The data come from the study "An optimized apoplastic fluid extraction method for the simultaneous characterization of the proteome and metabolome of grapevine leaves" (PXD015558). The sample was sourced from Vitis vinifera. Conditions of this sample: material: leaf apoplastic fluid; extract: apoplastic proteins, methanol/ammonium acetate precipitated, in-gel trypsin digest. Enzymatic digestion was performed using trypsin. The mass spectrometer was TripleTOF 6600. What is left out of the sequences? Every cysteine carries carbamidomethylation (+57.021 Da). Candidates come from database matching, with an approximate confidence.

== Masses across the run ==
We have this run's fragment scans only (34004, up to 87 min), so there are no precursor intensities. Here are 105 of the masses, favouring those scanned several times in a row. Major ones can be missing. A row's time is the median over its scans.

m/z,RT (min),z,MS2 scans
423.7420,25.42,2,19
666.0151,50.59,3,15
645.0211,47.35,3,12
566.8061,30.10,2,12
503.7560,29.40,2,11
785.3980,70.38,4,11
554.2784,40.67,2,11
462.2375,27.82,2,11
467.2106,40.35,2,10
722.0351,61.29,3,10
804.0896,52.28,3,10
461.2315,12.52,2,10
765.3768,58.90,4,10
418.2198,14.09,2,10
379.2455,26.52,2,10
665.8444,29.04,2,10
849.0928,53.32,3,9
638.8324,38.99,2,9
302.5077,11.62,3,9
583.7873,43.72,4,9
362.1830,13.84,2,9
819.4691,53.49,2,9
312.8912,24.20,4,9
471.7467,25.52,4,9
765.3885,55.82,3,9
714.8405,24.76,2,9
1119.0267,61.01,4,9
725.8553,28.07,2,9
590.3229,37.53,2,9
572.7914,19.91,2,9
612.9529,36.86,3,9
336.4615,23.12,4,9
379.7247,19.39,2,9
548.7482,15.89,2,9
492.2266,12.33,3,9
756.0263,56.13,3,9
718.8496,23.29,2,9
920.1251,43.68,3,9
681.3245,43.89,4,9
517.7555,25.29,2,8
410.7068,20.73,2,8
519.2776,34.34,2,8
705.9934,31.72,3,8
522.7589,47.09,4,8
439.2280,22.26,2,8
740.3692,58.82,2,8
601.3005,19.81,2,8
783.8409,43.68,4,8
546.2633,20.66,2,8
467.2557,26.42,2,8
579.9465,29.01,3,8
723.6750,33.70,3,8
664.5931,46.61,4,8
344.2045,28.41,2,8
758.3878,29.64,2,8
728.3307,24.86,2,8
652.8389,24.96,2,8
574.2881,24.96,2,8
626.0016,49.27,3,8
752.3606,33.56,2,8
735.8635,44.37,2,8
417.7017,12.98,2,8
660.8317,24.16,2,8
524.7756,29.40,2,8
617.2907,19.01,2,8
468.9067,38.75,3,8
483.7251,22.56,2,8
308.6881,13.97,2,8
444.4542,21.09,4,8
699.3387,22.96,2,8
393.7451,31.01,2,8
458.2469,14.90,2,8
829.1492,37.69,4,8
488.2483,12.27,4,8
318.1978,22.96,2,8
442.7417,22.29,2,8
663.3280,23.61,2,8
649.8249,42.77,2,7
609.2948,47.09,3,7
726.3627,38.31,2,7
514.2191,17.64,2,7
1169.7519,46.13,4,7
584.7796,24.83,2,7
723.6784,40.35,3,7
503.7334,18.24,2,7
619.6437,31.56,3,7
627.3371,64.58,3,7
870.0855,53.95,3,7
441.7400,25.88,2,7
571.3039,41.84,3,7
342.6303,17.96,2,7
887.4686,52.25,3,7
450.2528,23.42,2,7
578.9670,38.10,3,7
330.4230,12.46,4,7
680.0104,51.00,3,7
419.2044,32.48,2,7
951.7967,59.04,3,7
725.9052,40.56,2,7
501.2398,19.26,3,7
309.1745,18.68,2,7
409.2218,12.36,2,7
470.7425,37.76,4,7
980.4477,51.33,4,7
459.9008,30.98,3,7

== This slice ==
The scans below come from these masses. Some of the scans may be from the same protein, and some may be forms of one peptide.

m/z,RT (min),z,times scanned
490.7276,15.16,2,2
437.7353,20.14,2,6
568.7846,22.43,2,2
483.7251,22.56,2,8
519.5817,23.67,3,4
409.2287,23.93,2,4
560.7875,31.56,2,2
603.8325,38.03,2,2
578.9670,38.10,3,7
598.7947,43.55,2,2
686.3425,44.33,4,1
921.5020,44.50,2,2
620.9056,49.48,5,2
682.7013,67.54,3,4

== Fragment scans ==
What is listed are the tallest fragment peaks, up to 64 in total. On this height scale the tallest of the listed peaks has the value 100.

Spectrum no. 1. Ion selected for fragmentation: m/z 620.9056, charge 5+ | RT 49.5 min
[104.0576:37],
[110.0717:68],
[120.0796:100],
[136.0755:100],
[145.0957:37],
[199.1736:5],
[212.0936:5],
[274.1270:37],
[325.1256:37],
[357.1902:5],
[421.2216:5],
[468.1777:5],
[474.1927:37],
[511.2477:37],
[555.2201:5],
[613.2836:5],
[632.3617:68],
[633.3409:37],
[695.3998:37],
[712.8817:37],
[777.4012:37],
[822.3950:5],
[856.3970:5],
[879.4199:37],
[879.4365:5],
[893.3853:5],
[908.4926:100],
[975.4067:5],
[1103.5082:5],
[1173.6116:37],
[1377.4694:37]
Fragment matches: nothing assigned
Suggested sequence: unknown

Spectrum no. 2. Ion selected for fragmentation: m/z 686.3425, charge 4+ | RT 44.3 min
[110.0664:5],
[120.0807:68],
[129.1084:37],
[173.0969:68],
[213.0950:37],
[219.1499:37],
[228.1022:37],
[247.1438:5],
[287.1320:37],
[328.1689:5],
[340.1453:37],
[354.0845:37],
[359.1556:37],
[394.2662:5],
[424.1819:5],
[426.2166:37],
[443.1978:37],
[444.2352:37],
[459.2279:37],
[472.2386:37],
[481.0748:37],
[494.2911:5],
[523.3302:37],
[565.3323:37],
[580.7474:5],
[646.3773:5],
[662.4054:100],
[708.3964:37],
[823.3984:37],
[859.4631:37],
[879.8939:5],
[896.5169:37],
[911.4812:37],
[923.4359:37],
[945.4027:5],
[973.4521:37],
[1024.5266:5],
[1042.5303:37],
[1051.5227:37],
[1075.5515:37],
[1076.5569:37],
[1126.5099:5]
Fragment matches: nothing assigned
Suggested sequence: unidentified

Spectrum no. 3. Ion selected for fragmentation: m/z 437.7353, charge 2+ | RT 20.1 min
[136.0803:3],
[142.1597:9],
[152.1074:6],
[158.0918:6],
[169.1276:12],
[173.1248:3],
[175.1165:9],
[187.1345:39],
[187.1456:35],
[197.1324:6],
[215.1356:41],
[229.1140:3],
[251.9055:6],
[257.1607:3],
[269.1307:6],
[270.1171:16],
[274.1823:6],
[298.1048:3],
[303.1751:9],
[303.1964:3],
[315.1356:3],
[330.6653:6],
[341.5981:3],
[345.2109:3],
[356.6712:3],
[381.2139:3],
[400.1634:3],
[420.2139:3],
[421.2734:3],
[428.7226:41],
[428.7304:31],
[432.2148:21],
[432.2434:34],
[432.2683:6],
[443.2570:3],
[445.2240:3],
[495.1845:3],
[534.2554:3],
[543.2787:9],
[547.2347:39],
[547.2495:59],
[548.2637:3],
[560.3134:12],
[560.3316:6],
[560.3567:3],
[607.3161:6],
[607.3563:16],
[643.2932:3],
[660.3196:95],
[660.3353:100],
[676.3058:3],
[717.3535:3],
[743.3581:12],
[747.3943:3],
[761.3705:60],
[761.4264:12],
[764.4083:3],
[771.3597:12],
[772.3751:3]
Fragment matches: y1 +R at 175.1165 | y2 +Q at 303.1751 | y3 +E at 432.2148 | y4 +D at 547.2495 | y5 +I at 660.3353 | y5++ at 330.6653 | y6 +T at 761.3705 | b2 +LT at 215.1356 | y1-NH3 at 158.0918 | y5-NH3 at 643.2932 | y6-H2O at 743.3581 | a2 at 187.1456 | precursor-H2O++ at 428.7304 | internal ID at 229.1140
Suggested sequence: LTIDEQR
Match confidence: 99%
From: Alpha-galactosidase (VitviT2T_000607, A0ABY9BDB9)

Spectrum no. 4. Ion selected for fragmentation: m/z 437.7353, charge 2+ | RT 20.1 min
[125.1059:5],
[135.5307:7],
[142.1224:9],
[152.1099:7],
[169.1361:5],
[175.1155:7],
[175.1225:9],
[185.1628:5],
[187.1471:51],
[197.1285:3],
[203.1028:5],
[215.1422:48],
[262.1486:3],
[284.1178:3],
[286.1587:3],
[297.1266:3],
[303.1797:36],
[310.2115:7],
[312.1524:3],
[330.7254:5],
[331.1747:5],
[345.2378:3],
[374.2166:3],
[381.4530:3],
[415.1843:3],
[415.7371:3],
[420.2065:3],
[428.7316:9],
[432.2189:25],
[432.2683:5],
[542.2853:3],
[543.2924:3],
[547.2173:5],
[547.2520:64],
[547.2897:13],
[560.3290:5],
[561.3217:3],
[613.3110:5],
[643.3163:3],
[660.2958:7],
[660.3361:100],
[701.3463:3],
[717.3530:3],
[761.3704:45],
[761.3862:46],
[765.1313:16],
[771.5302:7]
Same precursor as scan 3 and at about the same time. Shared peaks include scan 3's b2, y1, y2, y3, y4, y5 and y6.
Fragment matches: y1 +R at 175.1225 | y2 +Q at 303.1797 | y3 +E at 432.2189 | y4 +D at 547.2520 | y5 +I at 660.3361 | y6 +T at 761.3862 | b2 +LT at 215.1422 | y5-NH3 at 643.3163 | b2-H2O at 197.1285 | b3-H2O at 310.2115 | a2 at 187.1471 | precursor-H2O++ at 428.7316
Suggested sequence: LTIDEQR
Match confidence: 99%
From: Alpha-galactosidase (VitviT2T_000607, A0ABY9BDB9)

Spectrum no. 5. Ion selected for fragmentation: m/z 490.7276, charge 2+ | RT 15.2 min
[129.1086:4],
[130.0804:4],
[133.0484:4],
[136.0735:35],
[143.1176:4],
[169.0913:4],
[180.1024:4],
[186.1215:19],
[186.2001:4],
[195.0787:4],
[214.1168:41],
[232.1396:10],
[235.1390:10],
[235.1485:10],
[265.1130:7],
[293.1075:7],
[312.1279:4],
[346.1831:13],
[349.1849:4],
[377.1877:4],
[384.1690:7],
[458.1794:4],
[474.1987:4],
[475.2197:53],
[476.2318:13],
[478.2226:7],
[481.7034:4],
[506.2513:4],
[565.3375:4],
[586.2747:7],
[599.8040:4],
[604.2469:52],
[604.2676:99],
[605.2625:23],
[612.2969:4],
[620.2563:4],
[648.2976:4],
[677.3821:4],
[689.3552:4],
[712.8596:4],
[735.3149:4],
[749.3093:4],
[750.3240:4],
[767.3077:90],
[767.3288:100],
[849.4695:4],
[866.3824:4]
Fragment matches: y2 +GR at 232.1396 | y3 +N at 346.1831 | y4 +E at 475.2197 | y5 +E at 604.2676 | y6 +Y at 767.3288 | y6++ at 384.1690 | b3 +GGV at 214.1168 | b7 at 749.3093 | a3 at 186.1215 | internal YE-CO at 265.1130 | internal YE at 293.1075 | Imm-Y at 136.0735 | y5 iso1 at 605.2625
Suggested sequence: GGVYEENGR
Match confidence: 99%
From: Alpha-galactosidase (VitviT2T_000607, A0ABY9BDB9)

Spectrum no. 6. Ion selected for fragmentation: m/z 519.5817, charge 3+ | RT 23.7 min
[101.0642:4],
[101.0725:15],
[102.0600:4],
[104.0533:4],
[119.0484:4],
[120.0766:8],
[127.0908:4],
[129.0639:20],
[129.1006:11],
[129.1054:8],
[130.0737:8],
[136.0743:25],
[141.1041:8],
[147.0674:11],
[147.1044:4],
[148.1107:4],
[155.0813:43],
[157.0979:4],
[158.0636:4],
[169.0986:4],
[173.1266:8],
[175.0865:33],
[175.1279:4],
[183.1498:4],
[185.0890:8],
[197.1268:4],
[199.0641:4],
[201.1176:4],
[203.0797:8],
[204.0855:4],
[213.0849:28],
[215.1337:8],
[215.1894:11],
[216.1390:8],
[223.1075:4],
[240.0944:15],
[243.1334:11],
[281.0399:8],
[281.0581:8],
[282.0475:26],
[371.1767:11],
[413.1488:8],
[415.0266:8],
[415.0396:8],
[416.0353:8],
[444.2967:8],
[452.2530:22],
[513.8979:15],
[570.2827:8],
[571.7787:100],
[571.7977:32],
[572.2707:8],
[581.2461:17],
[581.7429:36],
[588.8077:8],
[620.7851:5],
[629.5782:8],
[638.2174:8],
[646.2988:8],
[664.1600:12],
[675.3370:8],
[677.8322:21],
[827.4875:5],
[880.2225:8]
Fragment matches: y7 at 646.2988 | y11++ at 571.7977 | y13++ +PD at 677.8322 | b2 +MA at 203.0797 | y1-H2O at 129.1006 | y5-NH3++ at 223.1075 | y12-NH3++ at 620.7851 | a2 at 175.0865 | precursor-NH3+++ at 513.8979 | Imm-M at 104.0533
Suggested sequence: MAPDPGRWPSSNGGK
Match confidence: 60%
From: Alpha-galactosidase (VitviT2T_000607, A0ABY9BDB9), if the peptide is right

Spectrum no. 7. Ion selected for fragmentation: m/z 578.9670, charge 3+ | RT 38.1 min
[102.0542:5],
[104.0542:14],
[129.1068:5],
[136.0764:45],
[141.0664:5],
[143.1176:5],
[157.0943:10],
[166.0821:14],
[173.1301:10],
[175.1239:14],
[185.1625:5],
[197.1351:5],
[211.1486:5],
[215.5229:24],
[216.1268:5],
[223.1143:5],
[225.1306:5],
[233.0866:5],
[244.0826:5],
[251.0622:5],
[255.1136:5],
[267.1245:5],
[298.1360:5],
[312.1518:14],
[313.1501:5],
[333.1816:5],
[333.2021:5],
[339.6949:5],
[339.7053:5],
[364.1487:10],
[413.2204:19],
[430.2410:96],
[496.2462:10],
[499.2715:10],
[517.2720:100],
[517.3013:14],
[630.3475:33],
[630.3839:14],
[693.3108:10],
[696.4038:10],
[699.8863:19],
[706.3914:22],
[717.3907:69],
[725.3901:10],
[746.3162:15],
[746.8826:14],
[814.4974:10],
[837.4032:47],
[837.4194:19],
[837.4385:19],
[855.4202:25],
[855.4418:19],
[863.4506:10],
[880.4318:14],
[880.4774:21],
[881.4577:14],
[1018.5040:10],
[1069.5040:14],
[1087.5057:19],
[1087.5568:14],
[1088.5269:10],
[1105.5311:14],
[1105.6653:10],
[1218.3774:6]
Fragment matches: y3 +GTR at 333.1816 | y4 +P at 430.2410 | y5 +S at 517.2720 | y6 +L at 630.3475 | y7 +S at 717.3907 | y13++ at 746.8826 | b7 at 855.4418 | b8 +Y at 1018.5040 | b9 +S at 1105.5311 | y4-NH3 at 413.2204 | y5-H2O at 499.2715 | b4-H2O at 496.2462 | b6-H2O at 706.3914 | b7-H2O at 837.4194 | b9-H2O at 1087.5057 | b9-NH3 at 1088.5269 | a1 at 102.0542 | internal PI at 211.1486 | Imm-M at 104.0542 | Imm-Y at 136.0764
Suggested sequence: ELDRPIMYSLSPGTR
Match confidence: 99%
From: Alpha-galactosidase (VitviT2T_000607, A0ABY9BDB9)

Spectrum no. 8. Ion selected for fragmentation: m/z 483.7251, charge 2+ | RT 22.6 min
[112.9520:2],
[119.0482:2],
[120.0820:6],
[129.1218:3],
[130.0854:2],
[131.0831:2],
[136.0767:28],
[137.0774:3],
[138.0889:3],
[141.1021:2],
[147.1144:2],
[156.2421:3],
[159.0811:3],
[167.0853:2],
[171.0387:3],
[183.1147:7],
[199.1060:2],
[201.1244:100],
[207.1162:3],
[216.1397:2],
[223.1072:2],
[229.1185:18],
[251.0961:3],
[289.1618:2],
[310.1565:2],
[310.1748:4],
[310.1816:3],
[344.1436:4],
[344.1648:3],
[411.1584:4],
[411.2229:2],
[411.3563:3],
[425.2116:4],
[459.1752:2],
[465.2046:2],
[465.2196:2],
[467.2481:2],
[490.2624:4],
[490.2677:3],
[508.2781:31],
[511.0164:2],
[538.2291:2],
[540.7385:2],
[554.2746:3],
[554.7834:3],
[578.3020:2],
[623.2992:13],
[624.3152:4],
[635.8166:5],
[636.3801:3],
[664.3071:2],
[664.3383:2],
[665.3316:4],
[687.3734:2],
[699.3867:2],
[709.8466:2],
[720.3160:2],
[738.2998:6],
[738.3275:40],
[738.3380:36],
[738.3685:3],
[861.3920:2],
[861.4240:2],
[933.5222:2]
Fragment matches: y1 +K at 147.1144 | y2 +Y at 310.1748 | y3 +T at 411.2229 | y4 +P at 508.2781 | y5 +D at 623.2992 | y6 +D at 738.3275 | b2 +DL at 229.1185 | b3 +D at 344.1436 | b4 +D at 459.1752 | y1-NH3 at 130.0854 | y4-H2O at 490.2677 | y6-H2O at 720.3160 | a2 at 201.1244 | internal PT at 199.1060 | Imm-Y at 136.0767 | Imm-Y iso1 at 137.0774
Suggested sequence: DLDDPTYK
Match confidence: 99%
From: Alpha-galactosidase (VitviT2T_000607, A0ABY9BDB9)

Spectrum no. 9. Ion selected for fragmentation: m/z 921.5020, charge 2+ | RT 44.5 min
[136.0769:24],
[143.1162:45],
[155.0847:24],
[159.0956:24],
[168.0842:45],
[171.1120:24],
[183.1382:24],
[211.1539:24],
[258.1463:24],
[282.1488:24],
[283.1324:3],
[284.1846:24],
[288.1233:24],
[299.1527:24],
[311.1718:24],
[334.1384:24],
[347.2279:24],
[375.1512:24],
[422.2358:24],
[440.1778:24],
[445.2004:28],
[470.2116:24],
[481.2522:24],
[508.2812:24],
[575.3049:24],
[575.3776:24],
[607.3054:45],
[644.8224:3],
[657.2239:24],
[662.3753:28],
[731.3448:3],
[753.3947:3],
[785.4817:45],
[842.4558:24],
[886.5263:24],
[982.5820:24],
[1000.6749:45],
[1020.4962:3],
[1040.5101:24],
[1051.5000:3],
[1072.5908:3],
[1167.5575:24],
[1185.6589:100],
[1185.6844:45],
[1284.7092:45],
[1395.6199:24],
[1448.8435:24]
Fragment matches: y3 +SIK at 347.2279 | y7 at 785.4817 | y8 +T at 886.5263 | y11 +NAN at 1185.6589 | y12 +V at 1284.7092 | b2 +GI at 171.1120 | b3 +S at 258.1463 | b9 at 842.4558 | y9-H2O at 982.5820 | b5-NH3 at 470.2116 | b8-H2O at 753.3947 | b11-NH3 at 1040.5101 | a2 at 143.1162
Suggested sequence: GISTQAVNANTPILDSIK
Match confidence: 90%
From: Alpha-galactosidase (VitviT2T_000607, A0ABY9BDB9)

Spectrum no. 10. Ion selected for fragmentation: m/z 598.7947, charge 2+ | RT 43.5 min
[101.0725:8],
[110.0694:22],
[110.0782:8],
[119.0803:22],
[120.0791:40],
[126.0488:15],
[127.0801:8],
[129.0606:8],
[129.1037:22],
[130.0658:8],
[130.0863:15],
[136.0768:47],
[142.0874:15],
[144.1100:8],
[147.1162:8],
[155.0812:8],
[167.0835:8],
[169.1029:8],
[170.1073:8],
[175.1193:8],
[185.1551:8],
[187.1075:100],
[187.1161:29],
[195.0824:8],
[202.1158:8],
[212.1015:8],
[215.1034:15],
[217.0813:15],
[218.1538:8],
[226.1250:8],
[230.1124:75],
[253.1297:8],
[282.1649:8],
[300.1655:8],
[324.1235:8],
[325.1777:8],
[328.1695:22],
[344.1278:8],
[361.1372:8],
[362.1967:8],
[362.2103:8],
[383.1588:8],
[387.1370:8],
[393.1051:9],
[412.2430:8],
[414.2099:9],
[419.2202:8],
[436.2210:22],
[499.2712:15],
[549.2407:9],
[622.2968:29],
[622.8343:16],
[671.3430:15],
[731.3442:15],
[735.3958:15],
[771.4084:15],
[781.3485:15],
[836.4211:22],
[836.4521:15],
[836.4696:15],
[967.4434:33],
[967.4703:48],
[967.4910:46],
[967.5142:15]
Fragment matches: y1 +K at 147.1162 | y2 +A at 218.1538 | y4 +SM at 436.2210 | y5 +W at 622.2968 | y6 +L at 735.3958 | y7 +T at 836.4211 | y8 +M at 967.4703 | b2 +TQ at 230.1124 | y1-H2O at 129.1037 | y1-NH3 at 130.0863 | b2-H2O at 212.1015 | b3-NH3 at 344.1278 | a2 at 202.1158 | Imm-Q at 101.0725
Suggested sequence: TQMTLWSMAK
Match confidence: 98%
From: Alpha-galactosidase (VitviT2T_000607, A0ABY9BDB9)

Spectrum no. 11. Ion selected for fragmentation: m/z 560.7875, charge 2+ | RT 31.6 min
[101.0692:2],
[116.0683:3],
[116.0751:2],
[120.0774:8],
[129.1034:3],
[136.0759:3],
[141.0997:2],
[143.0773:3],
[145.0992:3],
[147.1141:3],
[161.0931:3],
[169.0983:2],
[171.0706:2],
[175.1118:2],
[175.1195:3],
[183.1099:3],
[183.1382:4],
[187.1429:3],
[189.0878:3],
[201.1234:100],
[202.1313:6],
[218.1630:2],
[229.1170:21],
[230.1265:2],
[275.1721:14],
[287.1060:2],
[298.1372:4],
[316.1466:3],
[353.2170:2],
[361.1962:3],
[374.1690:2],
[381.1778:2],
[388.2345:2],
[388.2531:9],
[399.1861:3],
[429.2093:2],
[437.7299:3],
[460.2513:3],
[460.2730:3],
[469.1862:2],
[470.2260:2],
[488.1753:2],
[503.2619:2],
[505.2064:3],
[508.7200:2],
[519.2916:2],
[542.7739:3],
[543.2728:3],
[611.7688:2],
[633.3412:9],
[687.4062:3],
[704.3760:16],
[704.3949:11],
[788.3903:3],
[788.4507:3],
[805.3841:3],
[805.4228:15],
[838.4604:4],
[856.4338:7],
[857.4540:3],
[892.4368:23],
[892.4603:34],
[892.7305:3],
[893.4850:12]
Fragment matches: y1 +K at 147.1141 | y3 +GA at 275.1721 | y4 +I at 388.2531 | y5 +M at 519.2916 | y6 +N at 633.3412 | y7 +A at 704.3760 | y8 +T at 805.4228 | y9 +S at 892.4603 | y10++ +L at 503.2619 | b2 +DL at 229.1170 | b3 +S at 316.1466 | y1-H2O at 129.1034 | y8-NH3 at 788.3903 | y9-H2O++ at 437.7299 | b3-H2O at 298.1372 | b4-H2O at 399.1861 | b5-H2O at 470.2260 | a2 at 201.1234 | internal ST-CO at 161.0931 | internal ST at 189.0878 | internal STAN at 374.1690
Suggested sequence: DLSTANMIGAK
Match confidence: 99%
From: Alpha-galactosidase (VitviT2T_000607, A0ABY9BDB9)

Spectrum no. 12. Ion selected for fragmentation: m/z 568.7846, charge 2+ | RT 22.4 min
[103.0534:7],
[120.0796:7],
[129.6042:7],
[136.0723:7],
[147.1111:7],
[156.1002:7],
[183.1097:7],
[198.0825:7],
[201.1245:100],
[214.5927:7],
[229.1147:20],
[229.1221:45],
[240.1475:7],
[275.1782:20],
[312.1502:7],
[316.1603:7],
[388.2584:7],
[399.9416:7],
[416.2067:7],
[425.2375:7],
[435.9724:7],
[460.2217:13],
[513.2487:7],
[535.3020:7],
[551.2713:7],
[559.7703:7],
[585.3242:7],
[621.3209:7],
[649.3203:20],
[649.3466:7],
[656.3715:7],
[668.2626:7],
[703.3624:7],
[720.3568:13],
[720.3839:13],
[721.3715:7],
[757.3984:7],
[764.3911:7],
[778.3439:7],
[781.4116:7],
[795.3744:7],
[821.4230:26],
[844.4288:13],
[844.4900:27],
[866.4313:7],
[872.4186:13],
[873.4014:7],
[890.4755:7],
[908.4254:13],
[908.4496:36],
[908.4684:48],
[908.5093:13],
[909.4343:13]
Against scan 11, the neutral mass is about 15.99 Da heavier. Shared peaks include that scan's b2, y1, y3 and y4. Shifted by that mass: that scan's y6 to 649.3466, y7 to 720.3839, y8 to 821.4230, y9 to 908.4496.
Fragment matches: y1 +K at 147.1111 | y3 +GA at 275.1782 | y4 +I at 388.2584 | y5 +M(+15.99) at 535.3020 | y6 +N at 649.3466 | y7 +A at 720.3839 | y8 +T at 821.4230 | y9 +S at 908.4496 | b2 +DL at 229.1147 | b3 +S at 316.1603 | y7-CH4SO at 656.3715 | y7-NH3 at 703.3624 | y9-H2O at 890.4755 | b8-H2O at 844.4288 | a2 at 201.1245 | precursor-H2O++ at 559.7703
Suggested sequence: DLSTANM(+15.99)IGAK
Match confidence: 99%
From: Alpha-galactosidase (VitviT2T_000607, A0ABY9BDB9)

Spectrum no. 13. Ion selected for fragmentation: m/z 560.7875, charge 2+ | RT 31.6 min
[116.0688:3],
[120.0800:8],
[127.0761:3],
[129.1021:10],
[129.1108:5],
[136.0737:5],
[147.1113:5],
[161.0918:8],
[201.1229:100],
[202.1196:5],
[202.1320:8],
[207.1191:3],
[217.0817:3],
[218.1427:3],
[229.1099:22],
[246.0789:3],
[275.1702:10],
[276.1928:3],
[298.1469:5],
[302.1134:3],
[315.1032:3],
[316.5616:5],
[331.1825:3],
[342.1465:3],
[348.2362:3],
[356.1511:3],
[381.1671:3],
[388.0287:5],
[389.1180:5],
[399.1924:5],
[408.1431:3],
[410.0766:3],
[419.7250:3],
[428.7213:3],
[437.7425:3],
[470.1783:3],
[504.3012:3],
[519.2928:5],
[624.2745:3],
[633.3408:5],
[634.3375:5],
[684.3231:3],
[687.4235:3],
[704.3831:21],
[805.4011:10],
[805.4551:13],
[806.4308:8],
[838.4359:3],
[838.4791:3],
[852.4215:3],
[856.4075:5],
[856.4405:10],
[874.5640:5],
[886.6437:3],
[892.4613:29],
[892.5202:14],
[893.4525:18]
The same precursor as scan 11 and at about the same time. Shared peaks include scan 11's b2, y1, y3, y5, y6, y7 and y9.
Fragment matches: y1 +K at 147.1113 | y2 +A at 218.1427 | y3 +G at 275.1702 | y5 +MI at 519.2928 | y6 +N at 633.3408 | y7 +A at 704.3831 | y8 +T at 805.4011 | y9 +S at 892.4613 | b2 +DL at 229.1099 | y1-H2O at 129.1021 | y9-H2O++ at 437.7425 | b3-H2O at 298.1469 | b4-H2O at 399.1924 | a2 at 201.1229 | y9 iso1 at 893.4525
Suggested sequence: DLSTANMIGAK
Match confidence: 99%
From: Alpha-galactosidase (VitviT2T_000607, A0ABY9BDB9)

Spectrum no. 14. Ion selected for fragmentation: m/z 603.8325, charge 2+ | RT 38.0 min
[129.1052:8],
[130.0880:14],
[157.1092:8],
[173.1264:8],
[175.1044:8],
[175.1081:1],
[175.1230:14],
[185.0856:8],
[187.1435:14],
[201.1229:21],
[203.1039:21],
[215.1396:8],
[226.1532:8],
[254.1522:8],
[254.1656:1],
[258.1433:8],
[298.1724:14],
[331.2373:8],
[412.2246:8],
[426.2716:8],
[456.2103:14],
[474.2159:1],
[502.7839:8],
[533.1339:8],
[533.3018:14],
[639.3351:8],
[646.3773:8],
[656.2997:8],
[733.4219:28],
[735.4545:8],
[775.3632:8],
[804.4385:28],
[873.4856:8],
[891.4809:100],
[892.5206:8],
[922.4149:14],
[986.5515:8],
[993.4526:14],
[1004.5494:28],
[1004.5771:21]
Fragment matches: y3 +LAK at 331.2373 | y5 +SD at 533.3018 | y6 +I at 646.3773 | y7 +S at 733.4219 | y8 +A at 804.4385 | y9 +S at 891.4809 | y10 +I at 1004.5494 | y10++ at 502.7839 | b2 +TT at 203.1039 | y1-H2O at 129.1052 | y1-NH3 at 130.0880 | y2-NH3 at 201.1229 | y9-H2O at 873.4856 | y10-H2O at 986.5515 | b2-H2O at 185.0856 | b3-H2O at 298.1724 | a2 at 175.1081 | internal TI-CO at 187.1435 | internal TI at 215.1396
Suggested sequence: TTISASISDLAK
Match confidence: 99%
From: Alpha-galactosidase (VitviT2T_000607, A0ABY9BDB9)

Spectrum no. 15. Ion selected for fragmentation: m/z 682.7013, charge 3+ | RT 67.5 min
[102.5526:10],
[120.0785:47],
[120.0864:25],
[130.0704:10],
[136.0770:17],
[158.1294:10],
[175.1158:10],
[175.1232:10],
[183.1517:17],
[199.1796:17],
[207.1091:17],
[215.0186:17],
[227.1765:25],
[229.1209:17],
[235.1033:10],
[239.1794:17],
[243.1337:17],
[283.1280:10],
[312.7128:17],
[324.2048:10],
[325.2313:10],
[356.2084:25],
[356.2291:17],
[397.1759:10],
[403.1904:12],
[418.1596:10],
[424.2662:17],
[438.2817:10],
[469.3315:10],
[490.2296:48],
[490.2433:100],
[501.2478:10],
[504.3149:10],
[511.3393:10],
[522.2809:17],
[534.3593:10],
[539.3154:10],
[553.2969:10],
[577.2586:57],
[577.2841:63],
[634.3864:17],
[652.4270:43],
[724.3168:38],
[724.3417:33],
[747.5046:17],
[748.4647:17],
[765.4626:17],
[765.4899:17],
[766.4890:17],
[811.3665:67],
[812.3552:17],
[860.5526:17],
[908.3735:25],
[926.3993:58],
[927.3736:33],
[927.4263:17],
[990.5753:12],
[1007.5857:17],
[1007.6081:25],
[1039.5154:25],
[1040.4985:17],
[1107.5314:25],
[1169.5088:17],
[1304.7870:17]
Fragment matches: y1 +R at 175.1158 | y3 +NN at 403.1904 | y4 +S at 490.2433 | y5 +S at 577.2586 | y6 +F at 724.3417 | y7 +S at 811.3665 | y8 +D at 926.3993 | y9 +I at 1039.5154 | b2 +LL at 227.1765 | b5 +TNP at 539.3154 | b6 +I at 652.4270 | b7 +L at 765.4899 | b9 +LE at 1007.6081 | y7-H2O++ at 397.1759 | y8-H2O at 908.3735 | b4-H2O at 424.2662 | b5-NH3 at 522.2809 | b6-H2O at 634.3864 | b7-H2O at 747.5046 | b7-NH3 at 748.4647 | b8-H2O at 860.5526 | b9-NH3 at 990.5753 | b12-H2O at 1304.7870 | a2 at 199.1796 | internal ID at 229.1209 | internal LE at 243.1337 | Imm-F at 120.0785 | b7 iso1 at 766.4890
Suggested sequence: LLTNPILLEIDSFSSNNR
Match confidence: 99%
From: Alpha-galactosidase (VitviT2T_000607, A0ABY9BDB9)

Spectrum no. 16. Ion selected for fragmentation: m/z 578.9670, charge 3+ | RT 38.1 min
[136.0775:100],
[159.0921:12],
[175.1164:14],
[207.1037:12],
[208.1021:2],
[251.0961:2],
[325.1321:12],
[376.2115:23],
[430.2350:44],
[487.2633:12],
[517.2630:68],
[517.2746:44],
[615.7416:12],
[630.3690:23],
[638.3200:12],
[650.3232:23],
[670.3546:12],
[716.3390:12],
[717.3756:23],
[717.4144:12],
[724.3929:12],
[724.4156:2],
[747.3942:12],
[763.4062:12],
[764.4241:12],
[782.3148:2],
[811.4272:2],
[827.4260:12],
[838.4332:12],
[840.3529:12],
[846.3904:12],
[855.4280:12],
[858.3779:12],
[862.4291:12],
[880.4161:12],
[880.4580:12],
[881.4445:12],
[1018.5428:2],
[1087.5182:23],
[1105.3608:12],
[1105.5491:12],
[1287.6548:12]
The same precursor as scan 7 and at about the same time. The peaks in common include that scan's b7, b9, y4, y5 and y7.
Fragment matches: y1 +R at 175.1164 | y4 +PGT at 430.2350 | y5 +S at 517.2746 | y6 +L at 630.3690 | y7 +S at 717.3756 | y8 +Y at 880.4580 | b6 at 724.3929 | b7 +M at 855.4280 | b8 +Y at 1018.5428 | b9 +S at 1105.5491 | y4-NH3++ at 207.1037 | y8-H2O at 862.4291 | b7-NH3 at 838.4332 | b9-H2O at 1087.5182 | b11-H2O at 1287.6548 | Imm-Y at 136.0775
Suggested sequence: ELDRPIMYSLSPGTR
Match confidence: 99%
From: Alpha-galactosidase (VitviT2T_000607, A0ABY9BDB9)

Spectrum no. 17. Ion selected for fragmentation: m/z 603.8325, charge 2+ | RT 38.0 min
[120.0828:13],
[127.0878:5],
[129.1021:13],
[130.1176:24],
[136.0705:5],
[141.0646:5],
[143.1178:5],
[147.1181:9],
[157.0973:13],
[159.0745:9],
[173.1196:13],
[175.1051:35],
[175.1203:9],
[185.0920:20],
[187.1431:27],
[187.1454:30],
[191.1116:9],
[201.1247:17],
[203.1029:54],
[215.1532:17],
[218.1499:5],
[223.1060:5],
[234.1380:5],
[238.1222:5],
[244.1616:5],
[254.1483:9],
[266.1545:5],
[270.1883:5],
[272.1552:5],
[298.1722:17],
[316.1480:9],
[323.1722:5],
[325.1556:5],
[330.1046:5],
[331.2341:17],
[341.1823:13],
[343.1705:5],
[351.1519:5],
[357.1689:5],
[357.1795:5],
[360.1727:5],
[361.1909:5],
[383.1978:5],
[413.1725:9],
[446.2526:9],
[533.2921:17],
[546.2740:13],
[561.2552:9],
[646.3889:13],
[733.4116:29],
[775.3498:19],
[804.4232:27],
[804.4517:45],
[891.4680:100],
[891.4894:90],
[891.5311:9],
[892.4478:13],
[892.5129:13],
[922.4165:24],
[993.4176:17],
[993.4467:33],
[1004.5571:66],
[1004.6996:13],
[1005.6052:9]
Same precursor as scan 14 and at about the same time. The peaks in common include that scan's b2, y3, y5, y6, y7, y8, y9 and y10.
Fragment matches: y1 +K at 147.1181 | y2 +A at 218.1499 | y3 +L at 331.2341 | y4 +D at 446.2526 | y5 +S at 533.2921 | y6 +I at 646.3889 | y7 +S at 733.4116 | y8 +A at 804.4517 | y9 +S at 891.4680 | y10 +I at 1004.5571 | b2 +TT at 203.1029 | y1-H2O at 129.1021 | y2-NH3 at 201.1247 | b2-H2O at 185.0920 | b3-H2O at 298.1722 | a2 at 175.1051 | internal SA-H2O at 141.0646 | internal SA at 159.0745 | internal ISD at 316.1480
Suggested sequence: TTISASISDLAK
Match confidence: 99%
From: Alpha-galactosidase (VitviT2T_000607, A0ABY9BDB9)
Probably co-isolated: TLAFNDGQWR (2+, m/z 604.30): y1 at 175.1203 | y4 at 546.2740 | y6 at 775.3498 | y7 at 922.4165 | y8 at 993.4467

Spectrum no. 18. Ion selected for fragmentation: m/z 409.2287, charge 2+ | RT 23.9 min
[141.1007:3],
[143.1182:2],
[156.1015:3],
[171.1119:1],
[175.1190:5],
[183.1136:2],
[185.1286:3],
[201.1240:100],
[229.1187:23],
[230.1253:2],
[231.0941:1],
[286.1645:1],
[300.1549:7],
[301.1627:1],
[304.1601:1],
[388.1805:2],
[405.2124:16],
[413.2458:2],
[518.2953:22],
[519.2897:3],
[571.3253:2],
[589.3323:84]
Fragment matches: y1 +R at 175.1190 | y2 +E at 304.1601 | y3 +T at 405.2124 | y4 +L at 518.2953 | y5 +A at 589.3323 | b2 +DI at 229.1187 | b3 +A at 300.1549 | b4 +L at 413.2458 | y3-NH3 at 388.1805 | y5-H2O at 571.3253 | y5-H2O++ at 286.1645 | a2 at 201.1240 | internal IA at 185.1286 | internal TE at 231.0941 | b2 iso1 at 230.1253 | b3 iso1 at 301.1627 | y4 iso1 at 519.2897
Suggested sequence: DIALTER
Match confidence: 85%
From: Alpha-galactosidase (VitviT2T_000607, A0ABY9BDB9)

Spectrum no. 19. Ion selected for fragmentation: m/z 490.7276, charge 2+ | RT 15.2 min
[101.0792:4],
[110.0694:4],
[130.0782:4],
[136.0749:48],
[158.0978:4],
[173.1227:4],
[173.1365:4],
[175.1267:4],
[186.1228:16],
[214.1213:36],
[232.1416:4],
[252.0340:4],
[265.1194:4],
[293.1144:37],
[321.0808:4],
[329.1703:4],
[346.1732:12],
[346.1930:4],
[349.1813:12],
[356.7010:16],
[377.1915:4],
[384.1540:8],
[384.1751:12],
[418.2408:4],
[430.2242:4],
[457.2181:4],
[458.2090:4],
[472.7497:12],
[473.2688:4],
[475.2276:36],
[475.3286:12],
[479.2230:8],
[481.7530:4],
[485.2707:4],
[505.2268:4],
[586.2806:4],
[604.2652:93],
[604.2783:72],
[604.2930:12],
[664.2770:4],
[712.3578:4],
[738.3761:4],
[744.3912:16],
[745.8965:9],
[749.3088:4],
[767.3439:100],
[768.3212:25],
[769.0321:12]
The same precursor as scan 5 and at about the same time. Shared peaks include that scan's b3, b7, y2, y3, y4, y5, y6 and y6++.
Fragment matches: y1 +R at 175.1267 | y2 +G at 232.1416 | y3 +N at 346.1930 | y4 +E at 475.2276 | y5 +E at 604.2652 | y6 +Y at 767.3439 | y6++ at 384.1751 | b3 +GGV at 214.1213 | b4 +Y at 377.1915 | b7 +EEN at 749.3088 | y1-NH3 at 158.0978 | y3-NH3 at 329.1703 | y4-H2O at 457.2181 | y4-NH3 at 458.2090 | y5-H2O at 586.2806 | a3 at 186.1228 | internal YE-CO at 265.1194 | internal YE at 293.1144 | Imm-Y at 136.0749
Suggested sequence: GGVYEENGR
Match confidence: 99%
From: Alpha-galactosidase (VitviT2T_000607, A0ABY9BDB9)

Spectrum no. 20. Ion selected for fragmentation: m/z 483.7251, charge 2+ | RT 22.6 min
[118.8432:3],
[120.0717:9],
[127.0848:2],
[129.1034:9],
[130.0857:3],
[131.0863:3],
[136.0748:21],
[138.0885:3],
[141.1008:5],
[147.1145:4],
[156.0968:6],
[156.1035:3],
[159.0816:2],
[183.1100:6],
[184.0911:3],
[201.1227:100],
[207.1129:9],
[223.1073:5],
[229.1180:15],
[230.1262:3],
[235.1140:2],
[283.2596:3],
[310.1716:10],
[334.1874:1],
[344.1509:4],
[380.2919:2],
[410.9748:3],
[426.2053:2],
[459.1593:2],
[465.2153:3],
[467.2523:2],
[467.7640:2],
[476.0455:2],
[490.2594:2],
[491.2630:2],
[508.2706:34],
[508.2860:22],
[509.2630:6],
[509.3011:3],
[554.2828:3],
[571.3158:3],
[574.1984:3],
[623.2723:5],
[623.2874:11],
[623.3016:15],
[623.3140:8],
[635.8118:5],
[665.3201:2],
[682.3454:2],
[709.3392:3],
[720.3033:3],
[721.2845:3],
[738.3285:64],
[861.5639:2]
The same precursor as scan 8 and at about the same time. Shared peaks include that scan's b2, b3, y1, y2, y4, y5 and y6.
Fragment matches: y1 +K at 147.1145 | y2 +Y at 310.1716 | y4 +PT at 508.2706 | y5 +D at 623.3016 | y6 +D at 738.3285 | y7++ +L at 426.2053 | b2 +DL at 229.1180 | b3 +D at 344.1509 | b4 +D at 459.1593 | y1-H2O at 129.1034 | y1-NH3 at 130.0857 | y4-H2O at 490.2594 | y4-NH3 at 491.2630 | y6-H2O at 720.3033 | y6-NH3 at 721.2845 | a2 at 201.1227 | Imm-Y at 136.0748
Suggested sequence: DLDDPTYK
Match confidence: 99%
From: Alpha-galactosidase (VitviT2T_000607, A0ABY9BDB9)

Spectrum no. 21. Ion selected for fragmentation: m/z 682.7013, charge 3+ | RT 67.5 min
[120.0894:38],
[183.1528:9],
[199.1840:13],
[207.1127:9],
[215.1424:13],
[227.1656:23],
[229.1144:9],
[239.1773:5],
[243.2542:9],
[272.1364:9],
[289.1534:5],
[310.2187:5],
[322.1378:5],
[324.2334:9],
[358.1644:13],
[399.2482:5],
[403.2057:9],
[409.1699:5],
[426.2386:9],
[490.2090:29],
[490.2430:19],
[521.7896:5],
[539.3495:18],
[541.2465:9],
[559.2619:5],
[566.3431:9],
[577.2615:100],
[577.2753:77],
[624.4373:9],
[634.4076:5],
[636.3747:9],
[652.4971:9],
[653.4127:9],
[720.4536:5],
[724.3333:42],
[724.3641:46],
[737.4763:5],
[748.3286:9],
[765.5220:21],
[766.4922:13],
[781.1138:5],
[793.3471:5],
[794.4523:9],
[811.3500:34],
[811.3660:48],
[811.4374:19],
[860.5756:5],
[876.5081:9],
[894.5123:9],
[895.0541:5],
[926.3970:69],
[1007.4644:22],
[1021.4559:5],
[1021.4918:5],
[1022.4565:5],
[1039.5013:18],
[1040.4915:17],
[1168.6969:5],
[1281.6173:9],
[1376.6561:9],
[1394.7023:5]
The same precursor as scan 15 and at about the same time. Recurring here: scan 15's y4, y6, y7, y8 and y9.
Fragment matches: y2 +NR at 289.1534 | y3 +N at 403.2057 | y4 +S at 490.2430 | y5 +S at 577.2753 | y6 +F at 724.3333 | y7 +S at 811.3660 | y8 +D at 926.3970 | y9 +I at 1039.5013 | y11 +LE at 1281.6173 | y12 +L at 1394.7023 | y2-NH3 at 272.1364 | y5-H2O at 559.2619 | y7-H2O at 793.3471 | y9-H2O at 1021.4559 | y9-NH3 at 1022.4565 | y12-H2O at 1376.6561 | b3-H2O at 310.2187 | b6-H2O at 634.4076 | b8-H2O at 860.5756 | a2 at 199.1840 | internal SFS at 322.1378 | internal PIL at 324.2334 | internal EID at 358.1644 | internal SFSS at 409.1699 | internal LTNP at 426.2386 | y9 iso1 at 1040.4915
Suggested sequence: LLTNPILLEIDSFSSNNR
Match confidence: 99%
From: Alpha-galactosidase (VitviT2T_000607, A0ABY9BDB9)

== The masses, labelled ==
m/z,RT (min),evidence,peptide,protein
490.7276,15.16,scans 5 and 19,GGVYEENGR,Alpha-galactosidase (A0ABY9BDB9)
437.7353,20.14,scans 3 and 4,LTIDEQR,Alpha-galactosidase (A0ABY9BDB9)
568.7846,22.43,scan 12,DLSTANM(+15.99)IGAK,Alpha-galactosidase (A0ABY9BDB9)
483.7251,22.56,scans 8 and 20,DLDDPTYK,Alpha-galactosidase (A0ABY9BDB9)
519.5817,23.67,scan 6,MAPDPGRWPSSNGGK (uncertain),"Alpha-galactosidase (A0ABY9BDB9), if the peptide is right"
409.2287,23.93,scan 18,DIALTER,Alpha-galactosidase (A0ABY9BDB9)
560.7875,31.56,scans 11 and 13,DLSTANMIGAK,Alpha-galactosidase (A0ABY9BDB9)
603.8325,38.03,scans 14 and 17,TTISASISDLAK,Alpha-galactosidase (A0ABY9BDB9)
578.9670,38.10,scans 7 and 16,ELDRPIMYSLSPGTR,Alpha-galactosidase (A0ABY9BDB9)
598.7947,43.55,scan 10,TQMTLWSMAK,Alpha-galactosidase (A0ABY9BDB9)
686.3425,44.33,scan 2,unknown,-
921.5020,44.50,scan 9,GISTQAVNANTPILDSIK,Alpha-galactosidase (A0ABY9BDB9)
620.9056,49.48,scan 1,unknown,-
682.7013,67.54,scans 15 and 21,LLTNPILLEIDSFSSNNR,Alpha-galactosidase (A0ABY9BDB9)

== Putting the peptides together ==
- Scans 3, 4, 5, 7, 8, 9, 10, 11, 12, 13, 14, 15, 16, 17, 18, 19, 20 and 21: 10 peptides of Alpha-galactosidase (VitviT2T_000607, A0ABY9BDB9). These scans cover residues 142-168, 174-180, 242-256, 294-304, 337-353, 364-389 and 586-597 of its 709 residues. Scan 6 may belong here too.